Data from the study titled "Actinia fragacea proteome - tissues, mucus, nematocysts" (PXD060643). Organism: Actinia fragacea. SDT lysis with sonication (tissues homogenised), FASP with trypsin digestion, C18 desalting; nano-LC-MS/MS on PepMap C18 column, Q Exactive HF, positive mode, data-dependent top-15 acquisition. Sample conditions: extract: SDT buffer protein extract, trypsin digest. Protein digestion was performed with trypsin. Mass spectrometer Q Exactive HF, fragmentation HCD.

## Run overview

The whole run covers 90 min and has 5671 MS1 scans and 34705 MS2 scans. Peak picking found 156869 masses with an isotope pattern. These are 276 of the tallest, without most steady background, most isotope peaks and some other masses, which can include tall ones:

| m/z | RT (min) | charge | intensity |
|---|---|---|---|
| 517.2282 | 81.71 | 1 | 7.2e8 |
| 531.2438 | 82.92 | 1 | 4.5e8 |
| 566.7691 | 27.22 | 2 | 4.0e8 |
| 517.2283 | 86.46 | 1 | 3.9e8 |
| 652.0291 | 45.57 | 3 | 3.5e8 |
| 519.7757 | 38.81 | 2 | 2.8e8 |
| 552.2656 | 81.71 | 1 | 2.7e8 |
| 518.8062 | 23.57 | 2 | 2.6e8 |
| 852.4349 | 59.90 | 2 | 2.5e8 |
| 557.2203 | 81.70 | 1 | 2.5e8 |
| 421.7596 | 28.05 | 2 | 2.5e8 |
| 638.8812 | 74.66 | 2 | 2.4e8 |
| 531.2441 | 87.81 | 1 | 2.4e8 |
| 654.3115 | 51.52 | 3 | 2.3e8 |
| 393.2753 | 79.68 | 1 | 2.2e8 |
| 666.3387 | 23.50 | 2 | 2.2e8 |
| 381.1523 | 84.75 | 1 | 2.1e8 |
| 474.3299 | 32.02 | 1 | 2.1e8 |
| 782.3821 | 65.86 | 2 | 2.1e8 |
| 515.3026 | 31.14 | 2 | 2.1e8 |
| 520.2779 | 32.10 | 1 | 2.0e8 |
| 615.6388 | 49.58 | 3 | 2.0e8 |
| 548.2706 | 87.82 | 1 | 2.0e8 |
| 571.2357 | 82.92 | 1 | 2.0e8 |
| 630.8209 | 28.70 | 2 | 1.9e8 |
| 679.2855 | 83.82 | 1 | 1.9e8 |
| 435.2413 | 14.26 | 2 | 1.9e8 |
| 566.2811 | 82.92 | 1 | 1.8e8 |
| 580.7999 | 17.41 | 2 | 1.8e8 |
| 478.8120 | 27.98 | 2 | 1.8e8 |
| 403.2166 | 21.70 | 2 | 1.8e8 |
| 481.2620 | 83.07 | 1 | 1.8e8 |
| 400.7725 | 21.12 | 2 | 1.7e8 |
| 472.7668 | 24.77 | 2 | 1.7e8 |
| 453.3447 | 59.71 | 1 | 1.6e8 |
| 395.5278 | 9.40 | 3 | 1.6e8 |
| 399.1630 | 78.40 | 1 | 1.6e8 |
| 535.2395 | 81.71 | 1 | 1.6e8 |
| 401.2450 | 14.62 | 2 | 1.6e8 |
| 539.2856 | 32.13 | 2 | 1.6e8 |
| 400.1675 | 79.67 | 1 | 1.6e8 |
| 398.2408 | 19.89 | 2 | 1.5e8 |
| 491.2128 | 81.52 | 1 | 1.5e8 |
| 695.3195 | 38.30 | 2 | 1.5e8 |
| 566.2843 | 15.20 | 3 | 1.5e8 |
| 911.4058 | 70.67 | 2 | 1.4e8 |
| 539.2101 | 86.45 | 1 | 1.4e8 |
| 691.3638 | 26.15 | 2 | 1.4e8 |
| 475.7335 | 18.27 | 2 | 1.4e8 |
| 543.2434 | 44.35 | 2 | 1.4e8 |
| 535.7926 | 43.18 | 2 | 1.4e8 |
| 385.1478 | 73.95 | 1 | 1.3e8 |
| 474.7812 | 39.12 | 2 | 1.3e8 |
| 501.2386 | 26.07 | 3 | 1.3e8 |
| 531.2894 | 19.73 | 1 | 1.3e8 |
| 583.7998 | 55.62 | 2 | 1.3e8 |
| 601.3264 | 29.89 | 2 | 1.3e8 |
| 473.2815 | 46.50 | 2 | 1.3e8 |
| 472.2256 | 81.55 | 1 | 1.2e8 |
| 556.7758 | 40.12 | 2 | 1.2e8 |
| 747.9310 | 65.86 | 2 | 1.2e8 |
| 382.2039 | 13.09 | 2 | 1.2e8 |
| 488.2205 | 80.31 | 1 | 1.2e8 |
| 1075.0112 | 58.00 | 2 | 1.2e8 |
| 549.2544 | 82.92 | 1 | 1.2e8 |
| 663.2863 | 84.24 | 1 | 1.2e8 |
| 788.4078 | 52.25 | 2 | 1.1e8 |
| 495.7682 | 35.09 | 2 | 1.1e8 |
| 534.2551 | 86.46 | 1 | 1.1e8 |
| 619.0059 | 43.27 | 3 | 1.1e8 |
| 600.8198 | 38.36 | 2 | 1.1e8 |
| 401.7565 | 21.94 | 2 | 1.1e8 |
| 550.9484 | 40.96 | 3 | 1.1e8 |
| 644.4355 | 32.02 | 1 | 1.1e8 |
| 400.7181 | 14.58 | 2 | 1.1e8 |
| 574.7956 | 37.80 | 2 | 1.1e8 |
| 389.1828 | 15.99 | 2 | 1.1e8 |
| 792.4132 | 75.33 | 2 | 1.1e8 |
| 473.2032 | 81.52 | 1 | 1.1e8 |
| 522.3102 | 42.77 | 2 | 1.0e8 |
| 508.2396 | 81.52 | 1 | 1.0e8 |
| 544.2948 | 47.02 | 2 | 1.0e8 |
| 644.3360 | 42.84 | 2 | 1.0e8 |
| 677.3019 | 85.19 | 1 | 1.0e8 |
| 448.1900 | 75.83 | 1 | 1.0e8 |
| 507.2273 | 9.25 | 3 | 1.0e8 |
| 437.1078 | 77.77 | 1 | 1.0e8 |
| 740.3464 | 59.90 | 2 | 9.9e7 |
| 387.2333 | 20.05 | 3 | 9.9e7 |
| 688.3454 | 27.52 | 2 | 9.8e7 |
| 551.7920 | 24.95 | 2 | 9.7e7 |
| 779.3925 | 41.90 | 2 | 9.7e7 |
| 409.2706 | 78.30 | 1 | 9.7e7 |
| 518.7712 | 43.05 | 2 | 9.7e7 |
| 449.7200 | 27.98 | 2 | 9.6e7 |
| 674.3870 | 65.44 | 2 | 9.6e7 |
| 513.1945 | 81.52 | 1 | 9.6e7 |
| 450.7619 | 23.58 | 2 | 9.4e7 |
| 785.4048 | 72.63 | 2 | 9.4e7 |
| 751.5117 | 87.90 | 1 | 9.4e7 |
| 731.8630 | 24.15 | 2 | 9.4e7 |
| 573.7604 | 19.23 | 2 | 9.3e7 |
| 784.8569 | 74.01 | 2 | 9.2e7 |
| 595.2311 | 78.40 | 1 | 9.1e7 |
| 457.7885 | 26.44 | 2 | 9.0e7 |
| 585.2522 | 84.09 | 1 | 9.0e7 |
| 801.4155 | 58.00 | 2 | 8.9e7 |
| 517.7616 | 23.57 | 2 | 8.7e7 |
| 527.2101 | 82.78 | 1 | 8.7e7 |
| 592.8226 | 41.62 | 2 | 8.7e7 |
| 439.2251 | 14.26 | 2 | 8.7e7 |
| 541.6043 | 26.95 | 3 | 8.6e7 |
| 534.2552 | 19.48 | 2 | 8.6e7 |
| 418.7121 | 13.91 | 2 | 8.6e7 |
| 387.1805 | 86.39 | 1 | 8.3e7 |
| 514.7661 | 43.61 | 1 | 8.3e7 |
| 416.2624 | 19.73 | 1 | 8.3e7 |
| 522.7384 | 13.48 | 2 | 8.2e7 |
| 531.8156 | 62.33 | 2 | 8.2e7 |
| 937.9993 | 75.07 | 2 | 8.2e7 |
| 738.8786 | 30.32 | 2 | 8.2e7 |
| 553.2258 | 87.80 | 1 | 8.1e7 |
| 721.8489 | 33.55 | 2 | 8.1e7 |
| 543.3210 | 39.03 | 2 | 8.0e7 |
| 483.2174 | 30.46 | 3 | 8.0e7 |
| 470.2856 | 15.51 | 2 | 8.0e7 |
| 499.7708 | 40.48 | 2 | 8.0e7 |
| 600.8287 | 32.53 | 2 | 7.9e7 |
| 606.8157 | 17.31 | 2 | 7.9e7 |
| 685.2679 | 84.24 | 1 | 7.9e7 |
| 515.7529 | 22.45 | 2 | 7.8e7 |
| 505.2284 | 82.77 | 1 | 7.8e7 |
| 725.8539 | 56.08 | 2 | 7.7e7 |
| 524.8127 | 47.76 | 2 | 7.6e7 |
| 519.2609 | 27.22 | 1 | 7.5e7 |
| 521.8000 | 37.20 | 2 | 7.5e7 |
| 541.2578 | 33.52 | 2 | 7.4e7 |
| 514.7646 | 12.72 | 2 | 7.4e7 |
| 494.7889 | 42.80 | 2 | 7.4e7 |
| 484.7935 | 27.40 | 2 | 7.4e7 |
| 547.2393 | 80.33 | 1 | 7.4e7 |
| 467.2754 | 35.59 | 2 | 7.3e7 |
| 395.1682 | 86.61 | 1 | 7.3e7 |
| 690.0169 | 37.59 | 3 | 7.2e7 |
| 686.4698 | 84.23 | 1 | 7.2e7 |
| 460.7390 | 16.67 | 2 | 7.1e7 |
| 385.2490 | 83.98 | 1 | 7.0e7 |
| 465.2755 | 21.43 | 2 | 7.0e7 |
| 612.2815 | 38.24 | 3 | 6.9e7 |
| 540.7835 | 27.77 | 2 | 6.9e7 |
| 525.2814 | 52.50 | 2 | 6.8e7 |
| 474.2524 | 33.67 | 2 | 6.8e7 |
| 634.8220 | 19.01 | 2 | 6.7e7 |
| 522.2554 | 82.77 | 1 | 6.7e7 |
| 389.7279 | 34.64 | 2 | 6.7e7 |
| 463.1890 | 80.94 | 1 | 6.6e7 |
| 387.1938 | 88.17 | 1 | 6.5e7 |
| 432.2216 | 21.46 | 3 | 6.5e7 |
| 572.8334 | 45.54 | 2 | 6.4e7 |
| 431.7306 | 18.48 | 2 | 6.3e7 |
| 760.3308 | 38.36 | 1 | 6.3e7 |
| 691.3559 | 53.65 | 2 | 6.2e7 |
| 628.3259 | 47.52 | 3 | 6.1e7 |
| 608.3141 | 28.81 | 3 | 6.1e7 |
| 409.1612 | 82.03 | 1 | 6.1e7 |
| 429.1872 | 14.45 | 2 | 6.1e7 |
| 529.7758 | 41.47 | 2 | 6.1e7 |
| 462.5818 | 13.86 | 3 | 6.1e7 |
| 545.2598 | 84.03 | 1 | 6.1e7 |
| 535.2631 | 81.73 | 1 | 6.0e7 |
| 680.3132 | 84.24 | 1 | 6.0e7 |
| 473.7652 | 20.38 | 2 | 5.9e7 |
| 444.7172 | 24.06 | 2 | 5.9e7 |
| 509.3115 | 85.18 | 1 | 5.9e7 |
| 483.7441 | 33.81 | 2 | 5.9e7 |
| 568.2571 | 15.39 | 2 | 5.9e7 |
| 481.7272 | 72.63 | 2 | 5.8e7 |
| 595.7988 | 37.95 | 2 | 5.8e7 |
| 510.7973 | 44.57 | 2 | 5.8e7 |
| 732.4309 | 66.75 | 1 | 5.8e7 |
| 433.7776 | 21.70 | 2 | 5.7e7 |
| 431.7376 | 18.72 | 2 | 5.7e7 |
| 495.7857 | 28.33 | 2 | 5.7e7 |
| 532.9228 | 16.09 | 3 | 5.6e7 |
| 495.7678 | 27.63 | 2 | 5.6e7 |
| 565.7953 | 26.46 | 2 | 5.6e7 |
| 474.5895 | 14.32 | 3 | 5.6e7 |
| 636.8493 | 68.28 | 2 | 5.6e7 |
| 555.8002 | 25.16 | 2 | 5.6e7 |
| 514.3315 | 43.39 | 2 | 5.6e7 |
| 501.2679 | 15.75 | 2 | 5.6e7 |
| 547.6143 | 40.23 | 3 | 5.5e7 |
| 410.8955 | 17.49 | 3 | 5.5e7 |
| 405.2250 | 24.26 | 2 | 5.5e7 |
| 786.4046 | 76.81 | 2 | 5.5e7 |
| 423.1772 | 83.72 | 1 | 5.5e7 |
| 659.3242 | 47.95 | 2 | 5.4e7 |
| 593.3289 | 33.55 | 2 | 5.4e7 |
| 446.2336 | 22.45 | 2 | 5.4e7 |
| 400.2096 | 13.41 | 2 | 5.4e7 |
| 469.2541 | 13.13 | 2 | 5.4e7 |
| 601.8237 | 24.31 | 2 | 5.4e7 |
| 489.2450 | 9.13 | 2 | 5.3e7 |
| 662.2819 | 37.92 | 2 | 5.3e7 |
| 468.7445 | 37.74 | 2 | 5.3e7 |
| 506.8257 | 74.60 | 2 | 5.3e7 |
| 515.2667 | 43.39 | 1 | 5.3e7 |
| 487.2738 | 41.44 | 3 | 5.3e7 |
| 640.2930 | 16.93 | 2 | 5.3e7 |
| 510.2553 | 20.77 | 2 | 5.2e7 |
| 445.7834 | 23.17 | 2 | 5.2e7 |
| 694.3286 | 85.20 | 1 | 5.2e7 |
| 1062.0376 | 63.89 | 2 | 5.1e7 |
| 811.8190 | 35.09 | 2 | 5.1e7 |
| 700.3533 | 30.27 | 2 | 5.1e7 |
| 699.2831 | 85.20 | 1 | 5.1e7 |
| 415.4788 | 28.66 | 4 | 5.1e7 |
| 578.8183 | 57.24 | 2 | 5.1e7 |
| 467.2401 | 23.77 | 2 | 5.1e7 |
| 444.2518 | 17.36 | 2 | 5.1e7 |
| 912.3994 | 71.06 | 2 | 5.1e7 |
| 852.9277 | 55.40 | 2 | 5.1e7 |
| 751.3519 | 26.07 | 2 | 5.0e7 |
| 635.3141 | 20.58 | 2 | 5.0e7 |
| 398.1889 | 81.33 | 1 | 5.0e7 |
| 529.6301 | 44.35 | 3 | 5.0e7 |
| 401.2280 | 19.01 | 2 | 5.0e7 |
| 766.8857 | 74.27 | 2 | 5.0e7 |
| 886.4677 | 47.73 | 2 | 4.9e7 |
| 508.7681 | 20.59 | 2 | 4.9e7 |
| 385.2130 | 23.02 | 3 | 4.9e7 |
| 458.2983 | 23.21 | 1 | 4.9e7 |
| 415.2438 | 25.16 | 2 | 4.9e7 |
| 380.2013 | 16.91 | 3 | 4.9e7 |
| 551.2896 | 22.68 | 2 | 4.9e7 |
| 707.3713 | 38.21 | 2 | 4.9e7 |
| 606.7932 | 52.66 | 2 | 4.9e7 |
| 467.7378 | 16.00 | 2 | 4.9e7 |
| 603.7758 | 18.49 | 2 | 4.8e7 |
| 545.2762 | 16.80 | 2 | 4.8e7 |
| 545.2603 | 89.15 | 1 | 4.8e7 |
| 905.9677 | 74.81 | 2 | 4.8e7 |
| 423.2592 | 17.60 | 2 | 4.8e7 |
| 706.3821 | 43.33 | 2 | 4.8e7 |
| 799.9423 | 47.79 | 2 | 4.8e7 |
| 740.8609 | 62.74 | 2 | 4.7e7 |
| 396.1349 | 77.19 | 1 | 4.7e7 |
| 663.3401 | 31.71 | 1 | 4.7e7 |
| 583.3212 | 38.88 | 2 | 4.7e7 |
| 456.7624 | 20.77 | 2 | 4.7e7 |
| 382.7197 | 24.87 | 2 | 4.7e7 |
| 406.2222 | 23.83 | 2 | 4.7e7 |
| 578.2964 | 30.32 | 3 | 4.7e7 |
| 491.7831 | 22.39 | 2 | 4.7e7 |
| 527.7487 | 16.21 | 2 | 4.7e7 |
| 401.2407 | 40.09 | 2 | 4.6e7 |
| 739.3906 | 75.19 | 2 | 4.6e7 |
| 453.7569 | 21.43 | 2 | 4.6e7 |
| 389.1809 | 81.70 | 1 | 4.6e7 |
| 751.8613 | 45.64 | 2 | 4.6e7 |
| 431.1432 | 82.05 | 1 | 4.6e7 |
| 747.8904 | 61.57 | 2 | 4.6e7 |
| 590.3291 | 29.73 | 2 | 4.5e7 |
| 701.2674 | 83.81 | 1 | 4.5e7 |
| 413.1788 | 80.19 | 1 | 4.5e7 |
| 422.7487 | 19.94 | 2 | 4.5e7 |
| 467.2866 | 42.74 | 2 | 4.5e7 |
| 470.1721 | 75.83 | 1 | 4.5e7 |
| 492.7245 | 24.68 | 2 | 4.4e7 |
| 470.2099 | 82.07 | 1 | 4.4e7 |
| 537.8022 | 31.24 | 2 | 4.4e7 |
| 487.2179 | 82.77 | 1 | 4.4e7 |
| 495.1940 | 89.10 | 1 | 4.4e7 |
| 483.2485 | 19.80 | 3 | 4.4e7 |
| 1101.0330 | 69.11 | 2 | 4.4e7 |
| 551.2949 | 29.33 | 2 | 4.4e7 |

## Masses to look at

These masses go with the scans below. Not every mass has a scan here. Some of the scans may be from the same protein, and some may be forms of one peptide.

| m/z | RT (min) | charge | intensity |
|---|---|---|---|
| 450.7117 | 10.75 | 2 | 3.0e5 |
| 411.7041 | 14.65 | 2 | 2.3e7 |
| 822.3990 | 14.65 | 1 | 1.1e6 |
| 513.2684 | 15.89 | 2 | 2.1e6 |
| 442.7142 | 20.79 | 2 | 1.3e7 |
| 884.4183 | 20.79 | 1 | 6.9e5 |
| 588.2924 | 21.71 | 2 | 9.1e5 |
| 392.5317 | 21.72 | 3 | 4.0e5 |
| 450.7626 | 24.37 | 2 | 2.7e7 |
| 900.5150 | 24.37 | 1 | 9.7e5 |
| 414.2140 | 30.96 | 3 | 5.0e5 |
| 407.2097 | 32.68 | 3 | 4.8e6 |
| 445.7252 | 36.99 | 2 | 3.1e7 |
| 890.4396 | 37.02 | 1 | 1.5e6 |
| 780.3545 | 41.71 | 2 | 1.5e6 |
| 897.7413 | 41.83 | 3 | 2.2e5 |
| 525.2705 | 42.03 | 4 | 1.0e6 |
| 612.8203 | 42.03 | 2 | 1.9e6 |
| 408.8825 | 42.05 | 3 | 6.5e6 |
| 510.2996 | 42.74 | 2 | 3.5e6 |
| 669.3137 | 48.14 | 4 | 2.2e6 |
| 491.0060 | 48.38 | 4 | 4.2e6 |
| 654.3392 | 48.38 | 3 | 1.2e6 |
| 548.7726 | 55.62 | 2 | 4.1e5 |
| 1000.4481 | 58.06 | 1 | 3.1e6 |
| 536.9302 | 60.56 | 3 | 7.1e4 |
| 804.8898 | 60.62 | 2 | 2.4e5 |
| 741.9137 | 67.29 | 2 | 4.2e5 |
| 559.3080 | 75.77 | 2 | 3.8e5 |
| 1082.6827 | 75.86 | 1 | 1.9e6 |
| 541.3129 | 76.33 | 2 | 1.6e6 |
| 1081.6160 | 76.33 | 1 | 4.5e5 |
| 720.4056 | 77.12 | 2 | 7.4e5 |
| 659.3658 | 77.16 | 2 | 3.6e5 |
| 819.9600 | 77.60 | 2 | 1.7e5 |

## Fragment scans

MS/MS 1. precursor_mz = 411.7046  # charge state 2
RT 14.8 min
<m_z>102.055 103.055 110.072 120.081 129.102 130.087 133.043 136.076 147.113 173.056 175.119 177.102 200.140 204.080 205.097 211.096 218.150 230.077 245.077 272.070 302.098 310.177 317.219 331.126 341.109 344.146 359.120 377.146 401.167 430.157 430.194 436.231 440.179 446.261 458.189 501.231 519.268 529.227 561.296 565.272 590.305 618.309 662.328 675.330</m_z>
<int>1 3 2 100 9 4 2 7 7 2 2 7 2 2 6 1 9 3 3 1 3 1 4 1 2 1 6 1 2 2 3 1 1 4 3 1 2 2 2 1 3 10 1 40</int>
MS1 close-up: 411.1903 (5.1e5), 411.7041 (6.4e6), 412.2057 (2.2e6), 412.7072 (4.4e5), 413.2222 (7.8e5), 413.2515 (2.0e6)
Peak identities: 102.06 imm(E) | 120.08 imm(F) | 129.10 y1-H2O | 130.09 y1-NH3 | 147.11 y1 | 173.06 int GD | 177.10 a2 | 200.14 y2-H2O | 205.10 b2 | 218.15 y2 | 230.08 int GGD | 245.08 int DE | 302.10 int GDE | 317.22 y3 | 344.15 int DEV | 359.12 int GGDE | 377.15 b4 | 401.17 int GDEV | 446.26 y4 | 618.31 y6 | 675.33 y7
Call: FGGDEVAK [secure]

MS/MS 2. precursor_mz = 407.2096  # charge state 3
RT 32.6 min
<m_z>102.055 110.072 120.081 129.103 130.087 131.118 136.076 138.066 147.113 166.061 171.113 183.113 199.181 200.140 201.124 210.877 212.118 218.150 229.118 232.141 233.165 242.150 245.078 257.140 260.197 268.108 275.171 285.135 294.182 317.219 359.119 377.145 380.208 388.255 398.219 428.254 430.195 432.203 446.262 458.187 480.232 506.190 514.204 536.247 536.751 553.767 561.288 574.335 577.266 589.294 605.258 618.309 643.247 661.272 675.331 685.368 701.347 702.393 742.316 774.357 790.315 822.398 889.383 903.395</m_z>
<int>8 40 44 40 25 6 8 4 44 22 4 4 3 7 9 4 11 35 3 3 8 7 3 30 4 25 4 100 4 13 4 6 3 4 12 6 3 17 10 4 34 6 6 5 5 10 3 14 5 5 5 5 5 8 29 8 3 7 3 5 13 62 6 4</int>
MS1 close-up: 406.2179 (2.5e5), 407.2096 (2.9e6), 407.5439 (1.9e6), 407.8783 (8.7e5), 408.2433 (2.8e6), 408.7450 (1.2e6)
Compared with scan 1, this peptide measures about 397.21 Da heavier. Shared peaks include scan 1's y1, y2, y3, y4, y6 and y7. Shifted by that mass: scan 1's b4 to 774.36 (b7 here).
Peak identities: 102.06 imm(E) | 110.07 imm(H) | 120.08 imm(F) | 129.10 y1-H2O | 130.09 y1-NH3 | 147.11 y1 | 171.11 int VA | 200.14 y2-H2O | 201.12 y2-NH3 | 218.15 y2 | 229.12 int EV | 233.17 a2 | 245.08 int DE | 257.14 int FH-CO | 285.14 int FH | 317.22 y3 | 359.12 int GGDE | 377.15 int FGGD | 380.21 b3-H2O | 398.22 b3 | 428.25 y4-H2O | 432.20 int FHF | 446.26 y4 | 480.23 y9(2+) | 553.77 y10(2+) | 561.29 y5 | 618.31 y6 | 675.33 y7 | 774.36 b7 | 822.40 y8 | 903.40 b8
Call: IFHFGGDEVAK [secure]

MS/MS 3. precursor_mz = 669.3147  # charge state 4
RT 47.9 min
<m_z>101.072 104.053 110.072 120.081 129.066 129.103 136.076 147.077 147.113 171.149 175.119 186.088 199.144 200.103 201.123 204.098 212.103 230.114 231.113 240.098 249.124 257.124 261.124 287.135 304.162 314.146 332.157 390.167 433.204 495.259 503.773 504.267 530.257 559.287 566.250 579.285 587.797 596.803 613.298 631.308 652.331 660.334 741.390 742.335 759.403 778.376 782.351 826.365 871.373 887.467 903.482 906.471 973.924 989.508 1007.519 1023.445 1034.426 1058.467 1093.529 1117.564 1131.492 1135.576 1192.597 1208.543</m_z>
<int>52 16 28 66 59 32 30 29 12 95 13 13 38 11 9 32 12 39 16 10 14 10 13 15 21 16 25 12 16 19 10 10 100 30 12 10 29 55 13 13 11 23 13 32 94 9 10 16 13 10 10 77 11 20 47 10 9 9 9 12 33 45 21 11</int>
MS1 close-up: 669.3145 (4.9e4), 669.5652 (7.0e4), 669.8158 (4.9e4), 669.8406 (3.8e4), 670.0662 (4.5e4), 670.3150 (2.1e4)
Peak identities: 101.07 imm(Q) | 104.05 imm(M) | 110.07 imm(H) | 120.08 imm(F) | 136.08 imm(Y) | 171.15 a2 | 175.12 y1 | 199.14 b2 | 287.14 y2-NH3 | 304.16 y2 | 314.15 y5-H2O(2+) | 390.17 int PYE | 433.20 y3 | 530.26 y4 | 559.29 b5 | 566.25 y9(2+) | 613.30 b6-NH3 | 742.34 y6 | 782.35 y19(3+) | 871.37 y7 | 1034.43 y8 | 1058.47 y17(2+) | 1131.49 y9
Call: VVMTQATHLYFDHPYEPDPEER [secure]

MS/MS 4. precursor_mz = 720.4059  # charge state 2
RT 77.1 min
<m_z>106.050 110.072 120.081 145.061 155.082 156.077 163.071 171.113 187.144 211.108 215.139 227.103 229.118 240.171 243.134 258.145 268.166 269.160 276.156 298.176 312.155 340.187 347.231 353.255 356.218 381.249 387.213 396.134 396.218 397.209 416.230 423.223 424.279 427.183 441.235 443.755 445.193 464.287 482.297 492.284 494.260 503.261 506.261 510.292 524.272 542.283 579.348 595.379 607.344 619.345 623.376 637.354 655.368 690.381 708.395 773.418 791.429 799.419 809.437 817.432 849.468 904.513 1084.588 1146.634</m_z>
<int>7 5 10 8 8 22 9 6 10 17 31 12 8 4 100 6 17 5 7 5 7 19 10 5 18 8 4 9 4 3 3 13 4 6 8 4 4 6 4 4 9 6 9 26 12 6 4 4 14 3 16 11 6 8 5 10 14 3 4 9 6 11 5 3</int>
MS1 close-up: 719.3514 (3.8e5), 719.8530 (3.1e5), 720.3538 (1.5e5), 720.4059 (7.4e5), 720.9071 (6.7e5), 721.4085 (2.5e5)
Peak identities: 106.05 y1 | 145.06 y2-H2O | 155.08 int PG | 163.07 y2 | 171.11 int GL | 215.14 a2 | 227.10 int PE | 243.13 b2 | 258.15 y3-H2O | 268.17 int IPG | 276.16 y3 | 340.19 int EIP | 356.22 b3 | 381.25 int IPGL | 397.21 int EIPG | 441.24 int PELT | 482.30 a5 | 492.28 b5-H2O | 494.26 int PGLPE | 510.29 b5 | 542.28 int PELTT | 595.38 a6 | 607.34 int PGLPEL | 623.38 b6 | 655.37 int PELTTI | 799.42 y8-H2O | 817.43 y8 | 849.47 b8 | 1084.59 y11 | 1146.63 b11-H2O
Call: LEIPGLPELTTIGS [secure]

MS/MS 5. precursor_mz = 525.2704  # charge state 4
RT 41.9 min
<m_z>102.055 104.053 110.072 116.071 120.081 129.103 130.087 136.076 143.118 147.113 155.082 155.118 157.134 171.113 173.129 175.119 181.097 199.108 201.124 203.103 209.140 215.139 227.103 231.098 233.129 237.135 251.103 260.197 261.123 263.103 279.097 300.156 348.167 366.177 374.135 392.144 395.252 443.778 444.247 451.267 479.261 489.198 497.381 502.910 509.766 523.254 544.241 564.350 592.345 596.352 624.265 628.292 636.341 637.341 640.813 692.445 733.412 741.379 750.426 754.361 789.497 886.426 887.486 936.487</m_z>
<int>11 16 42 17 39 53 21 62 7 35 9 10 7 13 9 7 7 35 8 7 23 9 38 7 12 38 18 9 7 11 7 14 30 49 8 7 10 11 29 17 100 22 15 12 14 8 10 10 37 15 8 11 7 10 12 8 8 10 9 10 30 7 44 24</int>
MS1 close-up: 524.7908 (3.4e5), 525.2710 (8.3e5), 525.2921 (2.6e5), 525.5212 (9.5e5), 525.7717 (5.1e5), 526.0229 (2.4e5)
Peak identities: 102.06 imm(E) | 104.05 imm(M) | 110.07 imm(H) | 120.08 imm(F) | 129.10 y1-H2O | 130.09 y1-NH3 | 147.11 y1 | 155.08 int PG | 199.11 int PE-CO | 209.14 a2 | 227.10 int PE | 237.14 b2 | 260.20 y2 | 263.10 int FD | 348.17 b3-H2O | 366.18 b3 | 374.14 int EFD-H2O | 392.14 int EFD | 444.25 y9(2+) | 451.27 a4 | 479.26 b4 | 489.20 int PEFD | 502.91 y14(3+) | 509.77 y10(2+) | 564.35 a5 | 592.35 b5 | 596.35 y6 | 640.81 y12(2+) | 733.41 y7 | 887.49 y9
Call: HVEIIPEFDMPGHGHAAIK [secure]

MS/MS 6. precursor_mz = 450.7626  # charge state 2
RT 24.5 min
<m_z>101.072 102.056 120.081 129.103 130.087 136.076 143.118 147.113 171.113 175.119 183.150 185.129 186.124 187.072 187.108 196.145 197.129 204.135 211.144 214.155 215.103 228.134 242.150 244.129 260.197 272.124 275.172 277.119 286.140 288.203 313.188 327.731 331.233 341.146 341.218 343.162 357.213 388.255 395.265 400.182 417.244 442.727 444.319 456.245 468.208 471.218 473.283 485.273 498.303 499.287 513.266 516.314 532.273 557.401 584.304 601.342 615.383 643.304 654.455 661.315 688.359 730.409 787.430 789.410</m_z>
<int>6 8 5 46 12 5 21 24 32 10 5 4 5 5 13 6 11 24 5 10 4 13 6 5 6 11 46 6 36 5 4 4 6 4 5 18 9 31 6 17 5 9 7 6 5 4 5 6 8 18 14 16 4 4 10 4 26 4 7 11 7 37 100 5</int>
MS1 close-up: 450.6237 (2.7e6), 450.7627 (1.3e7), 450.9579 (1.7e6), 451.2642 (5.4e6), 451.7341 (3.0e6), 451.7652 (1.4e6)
Peak identities: 101.07 imm(Q) | 129.10 y1-H2O | 130.09 y1-NH3 | 143.12 a2 | 147.11 y1 | 171.11 b2 | 185.13 int IA | 186.12 y2-H2O | 187.11 y2-NH3 | 204.14 y2 | 214.16 int QI-CO | 215.10 int DV | 228.13 int VQ | 242.15 int QI | 272.12 int GDV | 275.17 y3 | 286.14 b3 | 313.19 int QIA | 341.22 int VQI | 343.16 int DVQ | 388.26 y4 | 400.18 int GDVQ | 456.25 int DVQI | 485.27 a5 | 499.29 y5-NH3 | 513.27 b5 | 516.31 y5 | 615.38 y6 | 730.41 y7 | 787.43 y8
Call: LGDVQIAGK [secure]

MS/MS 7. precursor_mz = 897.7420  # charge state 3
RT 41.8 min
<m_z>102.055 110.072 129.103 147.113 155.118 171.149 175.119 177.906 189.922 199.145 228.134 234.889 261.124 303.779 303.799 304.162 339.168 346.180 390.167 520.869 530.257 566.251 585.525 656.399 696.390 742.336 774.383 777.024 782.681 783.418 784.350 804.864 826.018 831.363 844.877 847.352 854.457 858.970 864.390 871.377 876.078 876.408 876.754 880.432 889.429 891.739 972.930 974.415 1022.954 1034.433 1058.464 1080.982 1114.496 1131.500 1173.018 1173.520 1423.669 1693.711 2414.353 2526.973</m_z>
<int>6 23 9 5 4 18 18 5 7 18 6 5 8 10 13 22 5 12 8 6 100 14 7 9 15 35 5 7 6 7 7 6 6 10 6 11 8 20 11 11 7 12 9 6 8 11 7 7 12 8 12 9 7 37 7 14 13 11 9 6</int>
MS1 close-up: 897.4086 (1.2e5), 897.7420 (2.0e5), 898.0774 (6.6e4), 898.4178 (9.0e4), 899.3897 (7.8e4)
Compared with scan 3, the neutral mass is about 16.97 Da heavier. Recurring here: scan 3's y2, y4, y6, y7, y8, y9, y9(2+) and y17(2+).
Peak identities: 102.06 imm(E) | 110.07 imm(H) | 171.15 a2 | 175.12 y1 | 199.15 b2 | 261.12 int PY | 304.16 y2 | 346.18 b3 | 390.17 int PYE | 530.26 y4 | 566.25 y9(2+) | 742.34 y6 | 782.68 y19(3+) | 847.35 y13(2+) | 871.38 y7 | 876.41 precursor-CH4SO(3+) | 891.74 precursor-H2O(3+) | 1022.95 y16(2+) | 1034.43 y8 | 1058.46 y17(2+) | 1131.50 y9 | 1173.52 y19(2+) | 1423.67 b12 | 1693.71 y13
Call: VVM[Oxidation]TQ[Deamidated]ATHLYFDHPYEPDPEER [favoured]; VVM[Oxidation]TQATHLYFDHPYEPDPEER picked at isotope +1 [outside chance]

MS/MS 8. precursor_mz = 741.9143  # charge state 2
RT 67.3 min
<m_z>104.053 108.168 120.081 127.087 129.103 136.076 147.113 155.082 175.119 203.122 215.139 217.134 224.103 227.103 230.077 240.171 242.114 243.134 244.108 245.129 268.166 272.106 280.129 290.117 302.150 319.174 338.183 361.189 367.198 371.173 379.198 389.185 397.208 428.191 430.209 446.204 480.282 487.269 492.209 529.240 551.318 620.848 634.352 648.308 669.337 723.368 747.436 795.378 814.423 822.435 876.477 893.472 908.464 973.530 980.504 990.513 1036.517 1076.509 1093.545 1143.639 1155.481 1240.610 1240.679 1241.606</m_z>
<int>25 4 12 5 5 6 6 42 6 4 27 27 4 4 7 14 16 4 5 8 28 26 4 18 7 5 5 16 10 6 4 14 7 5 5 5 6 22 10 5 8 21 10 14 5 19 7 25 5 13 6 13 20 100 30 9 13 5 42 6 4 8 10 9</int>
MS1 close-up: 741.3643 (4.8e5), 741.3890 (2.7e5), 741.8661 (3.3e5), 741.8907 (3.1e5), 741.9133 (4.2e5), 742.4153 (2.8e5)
Peak identities: 175.12 y1 | 215.14 a2 | 243.13 b2 | 268.17 int IPG | 319.17 y3 | 379.20 b4-H2O | 397.21 b4 | 487.27 y9(2+) | 620.85 y12(2+) | 634.35 y6 | 747.44 y7 | 876.48 y8 | 973.53 y9 | 1143.64 y11 | 1240.68 y12
Call: EIPGLPELTTIGSR [secure]

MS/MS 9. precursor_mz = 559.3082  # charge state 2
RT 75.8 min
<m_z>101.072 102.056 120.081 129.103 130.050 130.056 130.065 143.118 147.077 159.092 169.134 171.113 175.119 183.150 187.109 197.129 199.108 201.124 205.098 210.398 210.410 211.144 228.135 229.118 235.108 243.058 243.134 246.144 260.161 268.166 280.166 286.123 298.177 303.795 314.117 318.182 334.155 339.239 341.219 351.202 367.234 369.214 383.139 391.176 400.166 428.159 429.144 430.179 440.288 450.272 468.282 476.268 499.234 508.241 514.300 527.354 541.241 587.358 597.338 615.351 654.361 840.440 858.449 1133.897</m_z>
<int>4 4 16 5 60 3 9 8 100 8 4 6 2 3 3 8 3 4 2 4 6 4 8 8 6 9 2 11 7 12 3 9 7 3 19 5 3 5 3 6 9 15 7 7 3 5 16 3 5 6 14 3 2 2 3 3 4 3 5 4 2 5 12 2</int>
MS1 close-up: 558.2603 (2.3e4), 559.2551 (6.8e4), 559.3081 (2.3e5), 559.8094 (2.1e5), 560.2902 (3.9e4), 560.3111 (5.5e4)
Peak identities: 101.07 imm(Q) | 120.08 imm(F) | 130.05 y1-NH3 | 147.08 y1 | 159.09 imm(W) | 169.13 int PV-CO | 171.11 a2 | 197.13 int PV | 199.11 b2 | 243.13 y2-NH3 | 260.16 y2 | 268.17 int PVA | 280.17 b3-H2O | 298.18 b3 | 318.18 int AVF | 334.16 int FW | 341.22 a4 | 351.20 b4-H2O | 367.23 int PVAV | 369.21 b4 | 391.18 int FWG | 440.29 a5 | 450.27 b5-H2O | 468.28 b5 | 514.30 int PVAVF | 587.36 a6 | 597.34 b6-H2O | 615.35 b6 | 840.44 b8-H2O | 858.45 b8
Call: TPVAVFWGIQ [secure]

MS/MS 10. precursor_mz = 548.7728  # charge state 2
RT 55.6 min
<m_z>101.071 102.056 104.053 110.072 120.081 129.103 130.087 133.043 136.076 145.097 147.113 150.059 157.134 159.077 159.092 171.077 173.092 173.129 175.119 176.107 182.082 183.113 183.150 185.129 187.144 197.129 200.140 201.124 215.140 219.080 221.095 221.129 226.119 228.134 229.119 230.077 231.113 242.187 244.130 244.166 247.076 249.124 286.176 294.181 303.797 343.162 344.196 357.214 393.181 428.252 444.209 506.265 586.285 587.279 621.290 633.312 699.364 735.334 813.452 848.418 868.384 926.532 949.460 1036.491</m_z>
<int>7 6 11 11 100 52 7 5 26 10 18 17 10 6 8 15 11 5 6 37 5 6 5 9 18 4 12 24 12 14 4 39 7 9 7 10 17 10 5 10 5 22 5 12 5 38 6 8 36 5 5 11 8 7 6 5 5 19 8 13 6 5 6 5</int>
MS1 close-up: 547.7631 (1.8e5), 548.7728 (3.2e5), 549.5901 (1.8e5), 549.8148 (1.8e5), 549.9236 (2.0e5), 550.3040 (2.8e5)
Peak identities: 104.05 imm(M) | 120.08 imm(F) | 150.06 y1 | 221.13 a2 | 231.11 b2-H2O | 247.08 y2-H2O | 249.12 b2 | 343.16 int IND | 344.20 b3-H2O | 357.21 int DIK | 393.18 y3 | 444.21 int TIND | 506.27 y4 | 621.29 y5 | 735.33 y6 | 848.42 y7 | 949.46 y8
Call: FTINDIKDM [secure]

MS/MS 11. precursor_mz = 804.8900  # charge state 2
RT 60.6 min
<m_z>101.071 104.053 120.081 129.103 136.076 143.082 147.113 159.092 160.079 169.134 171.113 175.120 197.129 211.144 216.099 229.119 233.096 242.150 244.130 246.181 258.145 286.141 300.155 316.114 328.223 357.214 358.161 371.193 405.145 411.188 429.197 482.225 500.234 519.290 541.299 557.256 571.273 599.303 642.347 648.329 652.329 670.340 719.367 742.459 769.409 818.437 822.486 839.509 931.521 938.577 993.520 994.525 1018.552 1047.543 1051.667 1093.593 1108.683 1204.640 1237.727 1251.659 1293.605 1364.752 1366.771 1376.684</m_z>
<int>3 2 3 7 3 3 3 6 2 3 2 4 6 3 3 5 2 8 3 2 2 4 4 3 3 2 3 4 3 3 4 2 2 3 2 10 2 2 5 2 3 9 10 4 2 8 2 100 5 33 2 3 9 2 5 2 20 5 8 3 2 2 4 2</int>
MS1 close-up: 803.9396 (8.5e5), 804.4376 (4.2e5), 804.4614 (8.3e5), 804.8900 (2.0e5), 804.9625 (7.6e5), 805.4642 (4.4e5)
Peak identities: 104.05 imm(M) | 159.09 imm(W) | 175.12 y1 | 233.10 b2 | 405.15 b4 | 519.29 y5 | 648.33 y6 | 719.37 y7 | 818.44 y8 | 931.52 y9 | 1018.55 y10 | 1204.64 y11 | 1376.68 y13
Call: MTGDWSLVAESGLSR [secure]

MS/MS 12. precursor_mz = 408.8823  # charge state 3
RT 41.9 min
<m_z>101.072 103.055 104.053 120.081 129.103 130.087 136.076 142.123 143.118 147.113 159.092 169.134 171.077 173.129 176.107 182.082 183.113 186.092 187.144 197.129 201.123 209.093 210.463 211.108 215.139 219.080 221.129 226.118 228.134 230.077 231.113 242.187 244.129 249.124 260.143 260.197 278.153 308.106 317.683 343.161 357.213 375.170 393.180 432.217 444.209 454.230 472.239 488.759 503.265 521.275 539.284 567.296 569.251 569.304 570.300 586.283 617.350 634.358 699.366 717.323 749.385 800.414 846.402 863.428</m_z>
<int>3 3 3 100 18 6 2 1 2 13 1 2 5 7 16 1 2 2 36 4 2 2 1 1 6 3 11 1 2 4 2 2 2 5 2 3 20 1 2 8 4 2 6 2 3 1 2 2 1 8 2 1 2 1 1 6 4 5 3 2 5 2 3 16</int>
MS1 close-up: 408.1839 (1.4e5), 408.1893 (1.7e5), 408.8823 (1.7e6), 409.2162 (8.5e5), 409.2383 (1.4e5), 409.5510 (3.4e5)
Against scan 10, this peptide measures about 128.09 Da heavier. The peaks in common include that scan's b2. Shifted by that mass: scan 10's y1 to 278.15 (y2 here), y3 to 521.28 (y4 here), y4 to 634.36 (y5 here), y5 to 749.39 (y6 here), y6 to 863.43 (y7 here).
Peak identities: 104.05 imm(M) | 120.08 imm(F) | 129.10 y1-H2O | 130.09 y1-NH3 | 147.11 y1 | 187.14 int TI-CO | 197.13 int TI-H2O | 215.14 int TI | 221.13 a2 | 228.13 int IN | 230.08 int ND | 231.11 b2-H2O | 242.19 int IK | 244.13 int KD | 249.12 b2 | 260.14 y2-H2O | 278.15 y2 | 317.68 y5(2+) | 343.16 int IND | 357.21 int DIK | 375.17 y3-H2O | 393.18 y3 | 432.22 y7(2+) | 444.21 int TIND | 472.24 int DIKD | 488.76 y8(2+) | 503.27 y4-H2O | 521.28 y4 | 539.28 y9(2+) | 634.36 y5 | 749.39 y6 | 846.40 y7-NH3 | 863.43 y7
Call: FTINDIKDMK [secure]

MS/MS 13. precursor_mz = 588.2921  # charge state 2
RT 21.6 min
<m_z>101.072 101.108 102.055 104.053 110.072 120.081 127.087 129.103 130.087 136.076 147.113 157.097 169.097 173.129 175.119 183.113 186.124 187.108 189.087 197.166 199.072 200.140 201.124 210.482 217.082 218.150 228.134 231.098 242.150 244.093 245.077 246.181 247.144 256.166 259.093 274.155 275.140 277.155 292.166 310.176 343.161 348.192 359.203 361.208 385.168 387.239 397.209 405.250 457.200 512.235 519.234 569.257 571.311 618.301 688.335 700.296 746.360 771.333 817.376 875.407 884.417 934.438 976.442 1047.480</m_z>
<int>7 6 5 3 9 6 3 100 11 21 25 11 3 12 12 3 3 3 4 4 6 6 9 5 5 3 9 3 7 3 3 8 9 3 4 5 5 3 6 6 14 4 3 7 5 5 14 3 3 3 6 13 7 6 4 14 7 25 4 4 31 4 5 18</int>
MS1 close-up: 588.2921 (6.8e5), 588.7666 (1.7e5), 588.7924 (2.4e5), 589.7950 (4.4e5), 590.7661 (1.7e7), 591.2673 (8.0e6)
Peak identities: 101.11 a1 | 104.05 imm(M) | 129.10 y1-H2O | 130.09 y1-NH3 | 136.08 imm(Y) | 147.11 y1 | 274.16 b2-H2O | 275.14 b2-NH3 | 292.17 b2 | 310.18 y2 | 348.19 int YLA | 387.24 b3-H2O | 397.21 y3 | 405.25 b3 | 512.24 y4 | 569.26 y5 | 700.30 y6 | 771.33 y7 | 884.42 y8 | 1047.48 y9
Call: KYLAMGDSYK [secure]

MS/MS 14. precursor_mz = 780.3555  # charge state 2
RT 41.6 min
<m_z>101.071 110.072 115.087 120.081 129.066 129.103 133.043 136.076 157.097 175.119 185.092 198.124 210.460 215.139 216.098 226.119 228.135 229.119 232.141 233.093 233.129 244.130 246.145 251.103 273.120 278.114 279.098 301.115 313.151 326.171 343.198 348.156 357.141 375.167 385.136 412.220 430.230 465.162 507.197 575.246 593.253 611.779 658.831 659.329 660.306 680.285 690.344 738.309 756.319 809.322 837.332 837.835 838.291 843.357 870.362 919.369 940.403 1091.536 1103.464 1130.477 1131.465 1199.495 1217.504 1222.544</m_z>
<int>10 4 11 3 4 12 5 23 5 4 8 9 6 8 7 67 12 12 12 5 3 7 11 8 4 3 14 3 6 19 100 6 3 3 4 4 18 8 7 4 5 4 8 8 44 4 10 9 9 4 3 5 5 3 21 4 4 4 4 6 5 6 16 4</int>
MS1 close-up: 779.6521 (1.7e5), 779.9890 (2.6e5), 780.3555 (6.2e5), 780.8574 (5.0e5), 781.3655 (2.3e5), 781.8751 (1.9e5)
Peak identities: 101.07 imm(Q) | 136.08 imm(Y) | 157.10 int SP-CO | 185.09 int SP | 198.12 int PQ-CO | 226.12 int PQ | 228.14 y2-H2O | 229.12 y2-NH3 | 244.13 int DK | 246.15 y2 | 251.10 a2 | 278.11 int YN | 279.10 b2 | 313.15 int SPQ | 326.17 y3-NH3 | 343.20 y3 | 348.16 int PYS | 375.17 int YNP | 412.22 y4-H2O | 430.23 y4 | 465.16 b4 | 575.25 b5-H2O | 593.25 b5 | 690.34 y6 | 738.31 b6-H2O | 756.32 b6 | 870.36 b7 | 1130.48 b9 | 1199.50 b10-H2O | 1217.50 b10
Call: YDADKYNPYSPQV [secure]

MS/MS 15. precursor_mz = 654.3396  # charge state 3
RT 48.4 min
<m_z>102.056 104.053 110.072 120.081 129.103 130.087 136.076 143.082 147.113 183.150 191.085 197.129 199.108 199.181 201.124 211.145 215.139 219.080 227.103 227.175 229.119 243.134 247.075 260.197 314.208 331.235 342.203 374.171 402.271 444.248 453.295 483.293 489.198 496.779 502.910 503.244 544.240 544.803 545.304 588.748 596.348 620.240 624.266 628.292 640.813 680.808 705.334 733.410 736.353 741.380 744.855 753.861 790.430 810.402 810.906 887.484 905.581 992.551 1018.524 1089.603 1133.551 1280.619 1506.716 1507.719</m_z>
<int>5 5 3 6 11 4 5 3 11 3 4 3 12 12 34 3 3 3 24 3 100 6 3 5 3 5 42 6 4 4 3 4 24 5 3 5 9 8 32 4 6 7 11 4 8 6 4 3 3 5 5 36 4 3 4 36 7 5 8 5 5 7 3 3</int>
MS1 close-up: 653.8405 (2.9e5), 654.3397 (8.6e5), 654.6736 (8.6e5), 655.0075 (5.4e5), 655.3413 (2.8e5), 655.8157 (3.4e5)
Against scan 5, the neutral mass is about 137.06 Da lighter. The peaks in common include scan 5's y1, y2, y6, y7, y9, y9(2+) and y12(2+). Shifted by that mass: that scan's b3 to 229.12 (b2 here), b4 to 342.20 (b3 here).
Peak identities: 102.06 imm(E) | 104.05 imm(M) | 110.07 imm(H) | 120.08 imm(F) | 129.10 y1-H2O | 130.09 y1-NH3 | 143.08 int AA | 147.11 y1 | 183.15 int IP-CO | 199.11 int PE-CO | 199.18 int II-CO | 201.12 a2 | 211.15 int IP | 215.14 int EI-CO | 219.08 int DM-CO | 227.10 int PE | 227.18 int II | 229.12 b2 | 243.13 int EI | 247.08 int DM | 260.20 y2 | 314.21 a3 | 331.24 y3 | 342.20 b3 | 374.17 int PEF | 402.27 y4 | 444.25 y9(2+) | 489.20 int PEFD | 596.35 y6 | 620.24 int PEFDM | 640.81 y12(2+) | 705.33 y13(2+) | 733.41 y7 | 744.86 y14-H2O(2+) | 753.86 y14(2+) | 790.43 y8 | 810.40 y15(2+) | 810.91 y15(2+) isotope | 887.48 y9 | 1018.52 y10 | 1133.55 y11 | 1280.62 y12 | 1506.72 y14 | 1507.72 y14 isotope
Call: VEIIPEFDMPGHGHAAIK [secure]

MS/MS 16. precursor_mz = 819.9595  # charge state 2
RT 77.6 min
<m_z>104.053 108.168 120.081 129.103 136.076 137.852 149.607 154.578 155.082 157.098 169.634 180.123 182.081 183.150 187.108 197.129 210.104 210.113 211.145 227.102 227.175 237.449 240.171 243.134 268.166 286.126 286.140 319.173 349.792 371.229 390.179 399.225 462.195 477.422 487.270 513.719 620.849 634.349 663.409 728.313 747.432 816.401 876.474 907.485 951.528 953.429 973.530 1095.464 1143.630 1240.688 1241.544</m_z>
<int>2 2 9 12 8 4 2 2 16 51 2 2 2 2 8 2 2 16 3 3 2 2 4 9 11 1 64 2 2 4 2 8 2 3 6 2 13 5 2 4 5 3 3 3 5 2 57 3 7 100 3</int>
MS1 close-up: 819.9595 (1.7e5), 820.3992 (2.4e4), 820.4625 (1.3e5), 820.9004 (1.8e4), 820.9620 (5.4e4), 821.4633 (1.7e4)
Compared with scan 8, the neutral mass is about 156.09 Da heavier. Shared peaks include scan 8's y6, y7, y8, y9, y9(2+), y11, y12 and y12(2+). Shifted by that mass: that scan's b2 to 399.23 (b3 here).
Peak identities: 129.10 a1 | 155.08 int PG | 157.10 b1 | 183.15 int IP-CO | 211.15 int IP | 227.10 int PE | 243.13 int EI | 268.17 int IPG | 286.14 b2 | 319.17 y3 | 371.23 a3 | 399.23 b3 | 487.27 y9(2+) | 620.85 y12(2+) | 634.35 y6 | 747.43 y7 | 876.47 y8 | 973.53 y9 | 1143.63 y11 | 1240.69 y12
Call: [Carbamyl]-LEIPGLPELTTIGSR [probable]

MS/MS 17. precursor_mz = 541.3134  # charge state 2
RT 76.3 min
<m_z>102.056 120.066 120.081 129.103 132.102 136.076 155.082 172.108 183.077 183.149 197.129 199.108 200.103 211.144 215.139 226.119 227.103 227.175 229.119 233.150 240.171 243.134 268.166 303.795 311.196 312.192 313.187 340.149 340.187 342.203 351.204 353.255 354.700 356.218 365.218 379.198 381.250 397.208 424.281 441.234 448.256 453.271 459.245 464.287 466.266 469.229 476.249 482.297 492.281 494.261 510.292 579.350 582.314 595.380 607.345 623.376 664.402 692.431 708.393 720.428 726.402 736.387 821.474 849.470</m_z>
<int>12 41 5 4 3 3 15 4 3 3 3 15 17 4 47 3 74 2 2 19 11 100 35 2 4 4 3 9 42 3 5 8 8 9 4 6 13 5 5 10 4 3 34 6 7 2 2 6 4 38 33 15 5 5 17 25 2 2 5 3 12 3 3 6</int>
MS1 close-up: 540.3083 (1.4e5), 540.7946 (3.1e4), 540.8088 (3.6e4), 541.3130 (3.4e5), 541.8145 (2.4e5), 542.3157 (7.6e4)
Against scan 4, the neutral mass is about 358.18 Da lighter. Recurring here: that scan's b2, b3, b5, b6 and b8. Moved by the same mass: that scan's y8 to 459.25 (y4 here), y11 to 726.40 (y7 here).
Peak identities: 102.06 y1-H2O | 120.07 y1 | 155.08 int PG | 183.15 int IP-CO | 199.11 int PE-CO | 211.14 int IP | 215.14 a2 | 227.10 int PE | 233.15 y2 | 243.13 b2 | 268.17 int IPG | 340.19 int EIP | 356.22 b3 | 365.22 int PGLP | 381.25 int IPGL | 397.21 int EIPG | 441.23 y4-H2O | 453.27 b4 | 459.25 y4 | 482.30 a5 | 492.28 b5-H2O | 494.26 int PGLPE | 510.29 b5 | 595.38 a6 | 607.35 int PGLPEL | 623.38 b6 | 692.43 a7 | 708.39 y7-H2O | 720.43 b7 | 726.40 y7 | 821.47 y8-H2O | 849.47 b8
Call: LEIPGLPELT [secure]

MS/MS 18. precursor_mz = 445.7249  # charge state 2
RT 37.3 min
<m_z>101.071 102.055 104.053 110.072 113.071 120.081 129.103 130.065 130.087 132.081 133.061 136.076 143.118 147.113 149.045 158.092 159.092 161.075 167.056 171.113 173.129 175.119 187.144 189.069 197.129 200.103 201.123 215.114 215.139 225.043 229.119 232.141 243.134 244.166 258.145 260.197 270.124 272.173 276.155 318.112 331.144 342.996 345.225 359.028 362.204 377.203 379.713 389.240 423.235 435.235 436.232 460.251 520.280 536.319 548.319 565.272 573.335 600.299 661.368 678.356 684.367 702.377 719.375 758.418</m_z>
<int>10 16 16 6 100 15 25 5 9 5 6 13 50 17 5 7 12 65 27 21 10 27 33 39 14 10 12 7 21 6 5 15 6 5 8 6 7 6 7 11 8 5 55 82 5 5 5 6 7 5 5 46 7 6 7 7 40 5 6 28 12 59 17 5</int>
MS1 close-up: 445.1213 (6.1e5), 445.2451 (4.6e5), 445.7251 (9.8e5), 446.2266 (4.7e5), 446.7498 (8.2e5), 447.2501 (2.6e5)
Peak identities: 102.06 imm(E) | 104.05 imm(M) | 158.09 y1-NH3 | 161.08 a2 | 175.12 y1 | 189.07 b2 | 215.11 y2-NH3 | 232.14 y2 | 318.11 b3 | 345.23 y3 | 460.25 y4 | 573.34 y5 | 684.37 y6-H2O | 702.38 y6
Call: GMEIDLGR [secure]

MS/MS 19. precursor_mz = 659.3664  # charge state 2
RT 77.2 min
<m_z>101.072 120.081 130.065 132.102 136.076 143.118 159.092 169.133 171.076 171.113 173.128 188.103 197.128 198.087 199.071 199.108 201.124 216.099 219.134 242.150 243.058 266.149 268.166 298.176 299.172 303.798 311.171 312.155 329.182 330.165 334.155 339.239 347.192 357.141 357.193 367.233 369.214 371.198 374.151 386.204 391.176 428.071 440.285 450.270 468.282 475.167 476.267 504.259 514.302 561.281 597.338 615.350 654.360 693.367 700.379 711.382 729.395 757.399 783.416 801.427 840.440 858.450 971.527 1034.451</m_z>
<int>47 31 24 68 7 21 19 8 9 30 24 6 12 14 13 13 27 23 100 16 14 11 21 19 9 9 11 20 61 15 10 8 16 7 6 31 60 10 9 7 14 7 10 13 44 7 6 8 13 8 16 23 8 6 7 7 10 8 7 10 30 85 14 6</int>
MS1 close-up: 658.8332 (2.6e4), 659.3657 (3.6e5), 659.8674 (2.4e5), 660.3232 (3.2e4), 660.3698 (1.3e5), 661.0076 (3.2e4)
Compared with scan 9, this peptide measures about 200.12 Da heavier. The peaks in common include scan 9's b2, b3, b4, b5, b6 and b8. Moved by the same mass: that scan's y1 to 347.19 (y3 here).
Peak identities: 101.07 imm(Q) | 120.08 imm(F) | 132.10 y1 | 159.09 imm(W) | 169.13 int PV-CO | 171.11 a2 | 188.10 int QS-CO | 197.13 int PV | 198.09 int QS-H2O | 199.11 b2 | 201.12 y2-H2O | 216.10 int QS | 219.13 y2 | 242.15 int IQ | 268.17 int PVA | 298.18 b3 | 299.17 int GIQ | 329.18 y3-H2O | 330.17 y3-NH3 | 334.16 int FW | 347.19 y3 | 357.19 int WGI | 367.23 int PVAV | 369.21 b4 | 386.20 int GIQS | 391.18 int FWG | 440.29 a5 | 450.27 b5-H2O | 468.28 b5 | 504.26 int AVFW | 514.30 int PVAVF | 597.34 b6-H2O | 615.35 b6 | 700.38 int PVAVFW | 783.42 b7-H2O | 801.43 b7 | 840.44 b8-H2O | 858.45 b8 | 971.53 b9
Call: TPVAVFWGIQSL [secure]

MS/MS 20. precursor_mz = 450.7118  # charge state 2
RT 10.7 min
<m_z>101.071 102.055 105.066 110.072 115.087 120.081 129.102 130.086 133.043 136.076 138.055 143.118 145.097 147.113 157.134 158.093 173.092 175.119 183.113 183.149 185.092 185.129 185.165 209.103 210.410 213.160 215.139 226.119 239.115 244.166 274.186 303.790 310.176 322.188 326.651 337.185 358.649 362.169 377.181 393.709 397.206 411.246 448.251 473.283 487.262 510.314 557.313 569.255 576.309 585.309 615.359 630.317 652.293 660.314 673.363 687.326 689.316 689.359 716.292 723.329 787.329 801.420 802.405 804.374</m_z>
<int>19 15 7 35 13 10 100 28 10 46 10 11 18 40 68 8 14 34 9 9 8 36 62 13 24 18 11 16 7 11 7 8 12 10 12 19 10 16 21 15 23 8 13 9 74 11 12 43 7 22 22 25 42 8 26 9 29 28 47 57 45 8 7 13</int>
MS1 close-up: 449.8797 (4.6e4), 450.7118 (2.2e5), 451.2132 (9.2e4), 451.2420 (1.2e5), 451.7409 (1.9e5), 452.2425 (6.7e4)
Compared with scan 13, this peptide measures about 275.16 Da lighter. The peaks in common include scan 13's y1, y2, y3 and y5.
Peak identities: 129.10 y1-H2O | 130.09 y1-NH3 | 136.08 imm(Y) | 147.11 y1 | 157.13 a2 | 185.13 b2 | 310.18 y2 | 326.65 y6-CH4SO(2+) | 358.65 y6(2+) | 397.21 y3 | 569.26 y5 | 652.29 y6-CH4SO | 716.29 y6 | 723.33 y7-CH4SO | 787.33 y7
Call: LAM[Oxidation]GDSYK [secure]

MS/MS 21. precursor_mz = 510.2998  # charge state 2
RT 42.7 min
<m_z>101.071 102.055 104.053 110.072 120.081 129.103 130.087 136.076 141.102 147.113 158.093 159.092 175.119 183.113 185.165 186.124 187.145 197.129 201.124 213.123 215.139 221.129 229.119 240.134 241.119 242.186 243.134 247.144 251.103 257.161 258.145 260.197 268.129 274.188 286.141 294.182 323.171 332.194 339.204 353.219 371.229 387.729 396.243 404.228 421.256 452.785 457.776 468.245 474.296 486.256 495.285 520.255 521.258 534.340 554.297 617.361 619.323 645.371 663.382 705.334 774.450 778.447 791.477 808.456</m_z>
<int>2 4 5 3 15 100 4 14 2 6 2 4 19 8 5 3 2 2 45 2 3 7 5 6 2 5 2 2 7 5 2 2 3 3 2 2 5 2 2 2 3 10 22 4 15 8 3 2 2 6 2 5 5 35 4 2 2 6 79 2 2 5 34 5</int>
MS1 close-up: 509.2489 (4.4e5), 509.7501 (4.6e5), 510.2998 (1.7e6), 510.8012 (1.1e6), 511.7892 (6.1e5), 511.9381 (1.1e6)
Peak identities: 102.06 imm(E) | 120.08 imm(F) | 158.09 y1-NH3 | 175.12 y1 | 201.12 a2 | 215.14 int EI-CO | 229.12 b2 | 240.13 int KE-H2O | 242.19 int LK | 243.13 int EI | 247.14 int FV | 257.16 y2-NH3 | 258.15 int KE | 274.19 y2 | 332.19 y5(2+) | 339.20 b3-H2O | 353.22 int LKE-H2O | 371.23 int LKE | 387.73 y6-NH3(2+) | 396.24 y6(2+) | 404.23 y3-NH3 | 421.26 y3 | 452.79 y7(2+) | 468.25 b4-H2O | 486.26 b4 | 534.34 y4 | 645.37 y5-H2O | 663.38 y5 | 774.45 y6-NH3 | 791.48 y6
Call: DLKEIFVR [secure]

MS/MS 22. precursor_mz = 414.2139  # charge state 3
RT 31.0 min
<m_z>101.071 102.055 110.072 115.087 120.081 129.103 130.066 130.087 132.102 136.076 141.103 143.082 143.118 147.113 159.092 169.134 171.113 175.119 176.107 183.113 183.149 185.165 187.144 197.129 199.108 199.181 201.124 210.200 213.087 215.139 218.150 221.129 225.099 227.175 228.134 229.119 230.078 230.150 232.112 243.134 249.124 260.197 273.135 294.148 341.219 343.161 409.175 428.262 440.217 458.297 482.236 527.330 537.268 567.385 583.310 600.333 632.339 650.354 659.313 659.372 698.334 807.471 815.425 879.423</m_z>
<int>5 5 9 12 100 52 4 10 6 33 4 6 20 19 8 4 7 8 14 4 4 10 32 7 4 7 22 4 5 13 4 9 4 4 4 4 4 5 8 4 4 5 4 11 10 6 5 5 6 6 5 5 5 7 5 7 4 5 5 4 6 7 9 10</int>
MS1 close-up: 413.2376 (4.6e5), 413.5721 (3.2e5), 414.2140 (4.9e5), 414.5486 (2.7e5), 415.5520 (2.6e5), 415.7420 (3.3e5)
Against scan 12, this peptide measures about 15.99 Da heavier. Shared peaks include that scan's b2 and y1. Shifted by that mass: that scan's y2 to 294.15, y3 to 409.18, y4 to 537.27, y5 to 650.35, y7 to 879.42.
Peak identities: 120.08 imm(F) | 129.10 y1-H2O | 130.09 y1-NH3 | 147.11 y1 | 221.13 a2 | 230.15 y2-CH4SO | 249.12 b2 | 294.15 y2 | 343.16 int IND | 409.18 y3 | 440.22 y7(2+) | 537.27 y4 | 632.34 y5-H2O | 650.35 y5 | 815.43 b7-NH3 | 879.42 y7
Call: FTINDIKDM[Oxidation]K [secure]

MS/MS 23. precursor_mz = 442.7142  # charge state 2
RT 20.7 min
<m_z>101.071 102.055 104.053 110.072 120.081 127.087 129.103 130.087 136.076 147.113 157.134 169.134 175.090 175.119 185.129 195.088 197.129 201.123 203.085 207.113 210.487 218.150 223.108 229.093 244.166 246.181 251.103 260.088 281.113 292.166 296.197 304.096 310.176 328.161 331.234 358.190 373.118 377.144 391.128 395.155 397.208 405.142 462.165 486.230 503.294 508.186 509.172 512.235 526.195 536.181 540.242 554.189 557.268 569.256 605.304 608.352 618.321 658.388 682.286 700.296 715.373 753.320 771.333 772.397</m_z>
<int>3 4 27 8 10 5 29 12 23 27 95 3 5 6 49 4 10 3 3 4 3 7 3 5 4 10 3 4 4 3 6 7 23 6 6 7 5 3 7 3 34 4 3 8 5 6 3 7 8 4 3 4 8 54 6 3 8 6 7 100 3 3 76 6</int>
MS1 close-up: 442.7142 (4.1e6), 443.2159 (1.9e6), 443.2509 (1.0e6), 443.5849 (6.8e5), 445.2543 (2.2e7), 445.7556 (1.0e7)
Relative to scan 20, this peptide measures about 16.00 Da lighter. Recurring here: that scan's b2, y1, y2, y3 and y5. Shifted by that mass: scan 20's y6 to 700.30, y7 to 771.33.
Peak identities: 104.05 imm(M) | 129.10 y1-H2O | 130.09 y1-NH3 | 136.08 imm(Y) | 147.11 y1 | 157.13 a2 | 175.09 int AM-CO | 185.13 b2 | 203.09 int AM | 223.11 int SY-CO | 251.10 int SY | 260.09 int GDS | 292.17 y2-H2O | 304.10 int MGD | 310.18 y2 | 391.13 int MGDS | 397.21 y3 | 512.24 y4 | 569.26 y5 | 682.29 y6-H2O | 700.30 y6 | 753.32 y7-H2O | 771.33 y7
Call: LAMGDSYK [secure]

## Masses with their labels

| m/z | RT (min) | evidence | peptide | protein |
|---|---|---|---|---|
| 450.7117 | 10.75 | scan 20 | LAM[Oxidation]GDSYK | beta-N-acetylhexosaminidase (A0A6P8IF06) |
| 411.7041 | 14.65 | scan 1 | FGGDEVAK | beta-N-acetylhexosaminidase (A0A6P8IF06) |
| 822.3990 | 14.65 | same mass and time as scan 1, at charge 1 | FGGDEVAK | beta-N-acetylhexosaminidase (A0A6P8IF06) |
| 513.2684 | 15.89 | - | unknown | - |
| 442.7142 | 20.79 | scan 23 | LAMGDSYK | beta-N-acetylhexosaminidase (A0A6P8IF06) |
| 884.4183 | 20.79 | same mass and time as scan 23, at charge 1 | LAMGDSYK | beta-N-acetylhexosaminidase (A0A6P8IF06) |
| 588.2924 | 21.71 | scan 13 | KYLAMGDSYK | beta-N-acetylhexosaminidase (A0A6P8IF06) |
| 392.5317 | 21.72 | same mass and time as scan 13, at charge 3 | KYLAMGDSYK | beta-N-acetylhexosaminidase (A0A6P8IF06) |
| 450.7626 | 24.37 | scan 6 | LGDVQIAGK | beta-N-acetylhexosaminidase (A0A6P8IF06) |
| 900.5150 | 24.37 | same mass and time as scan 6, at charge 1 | LGDVQIAGK | beta-N-acetylhexosaminidase (A0A6P8IF06) |
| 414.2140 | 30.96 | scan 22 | FTINDIKDM[Oxidation]K | beta-N-acetylhexosaminidase (A0A6P8IF06) |
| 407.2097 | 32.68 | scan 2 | IFHFGGDEVAK | beta-N-acetylhexosaminidase (A0A6P8IF06) |
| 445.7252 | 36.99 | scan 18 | GMEIDLGR | beta-N-acetylhexosaminidase (A0A6P8IF06) |
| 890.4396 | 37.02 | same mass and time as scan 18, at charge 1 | GMEIDLGR | beta-N-acetylhexosaminidase (A0A6P8IF06) |
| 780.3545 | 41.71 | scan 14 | YDADKYNPYSPQV | beta-N-acetylhexosaminidase (A0A6P8IF06) |
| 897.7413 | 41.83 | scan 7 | VVM[Oxidation]TQ[Deamidated]ATHLYFDHPYEPDPEER (uncertain) | beta-N-acetylhexosaminidase (A0A6P8IF06) |
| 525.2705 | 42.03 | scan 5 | HVEIIPEFDMPGHGHAAIK | beta-N-acetylhexosaminidase (A0A6P8IF06) |
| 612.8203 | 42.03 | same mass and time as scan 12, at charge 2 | FTINDIKDMK | beta-N-acetylhexosaminidase (A0A6P8IF06) |
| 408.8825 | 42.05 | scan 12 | FTINDIKDMK | beta-N-acetylhexosaminidase (A0A6P8IF06) |
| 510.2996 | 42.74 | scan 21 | DLKEIFVR | beta-N-acetylhexosaminidase (A0A6P8IF06) |
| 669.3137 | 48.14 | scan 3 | VVMTQATHLYFDHPYEPDPEER | beta-N-acetylhexosaminidase (A0A6P8IF06) |
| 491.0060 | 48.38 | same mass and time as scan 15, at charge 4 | VEIIPEFDMPGHGHAAIK | beta-N-acetylhexosaminidase (A0A6P8IF06) |
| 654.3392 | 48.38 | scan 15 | VEIIPEFDMPGHGHAAIK | beta-N-acetylhexosaminidase (A0A6P8IF06) |
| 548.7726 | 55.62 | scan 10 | FTINDIKDM | beta-N-acetylhexosaminidase (A0A6P8IF06) |
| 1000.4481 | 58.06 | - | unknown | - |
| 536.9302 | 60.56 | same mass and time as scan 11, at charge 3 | MTGDWSLVAESGLSR | beta-N-acetylhexosaminidase (A0A6P8IF06) |
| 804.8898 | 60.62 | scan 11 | MTGDWSLVAESGLSR | beta-N-acetylhexosaminidase (A0A6P8IF06) |
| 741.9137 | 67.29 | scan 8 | EIPGLPELTTIGSR | beta-N-acetylhexosaminidase (A0A6P8IF06) |
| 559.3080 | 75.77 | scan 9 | TPVAVFWGIQ | beta-N-acetylhexosaminidase (A0A6P8IF06) |
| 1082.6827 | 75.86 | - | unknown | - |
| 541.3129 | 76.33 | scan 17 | LEIPGLPELT | beta-N-acetylhexosaminidase (A0A6P8IF06) |
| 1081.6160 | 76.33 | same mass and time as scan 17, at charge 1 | LEIPGLPELT | beta-N-acetylhexosaminidase (A0A6P8IF06) |
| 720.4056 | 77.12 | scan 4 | LEIPGLPELTTIGS | beta-N-acetylhexosaminidase (A0A6P8IF06) |
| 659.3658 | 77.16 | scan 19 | TPVAVFWGIQSL | beta-N-acetylhexosaminidase (A0A6P8IF06) |
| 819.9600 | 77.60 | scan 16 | [Carbamyl]-LEIPGLPELTTIGSR | beta-N-acetylhexosaminidase (A0A6P8IF06) |

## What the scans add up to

- Scans 1, 2, 3, 4, 5, 6, 7, 8, 9, 10, 11, 12, 13, 14, 15, 16, 17, 18, 19, 20, 21, 22 and 23: 20 peptides of beta-N-acetylhexosaminidase (LOC116300351, A0A6P8IF06, Actinia tenebrosa). These scans cover residues 181-193, 195-204, 229-243, 270-278, 303-314, 338-345, 380-394, 439-457, 465-474, 530-540, 568-575 and 640-661 of its 1791 residues.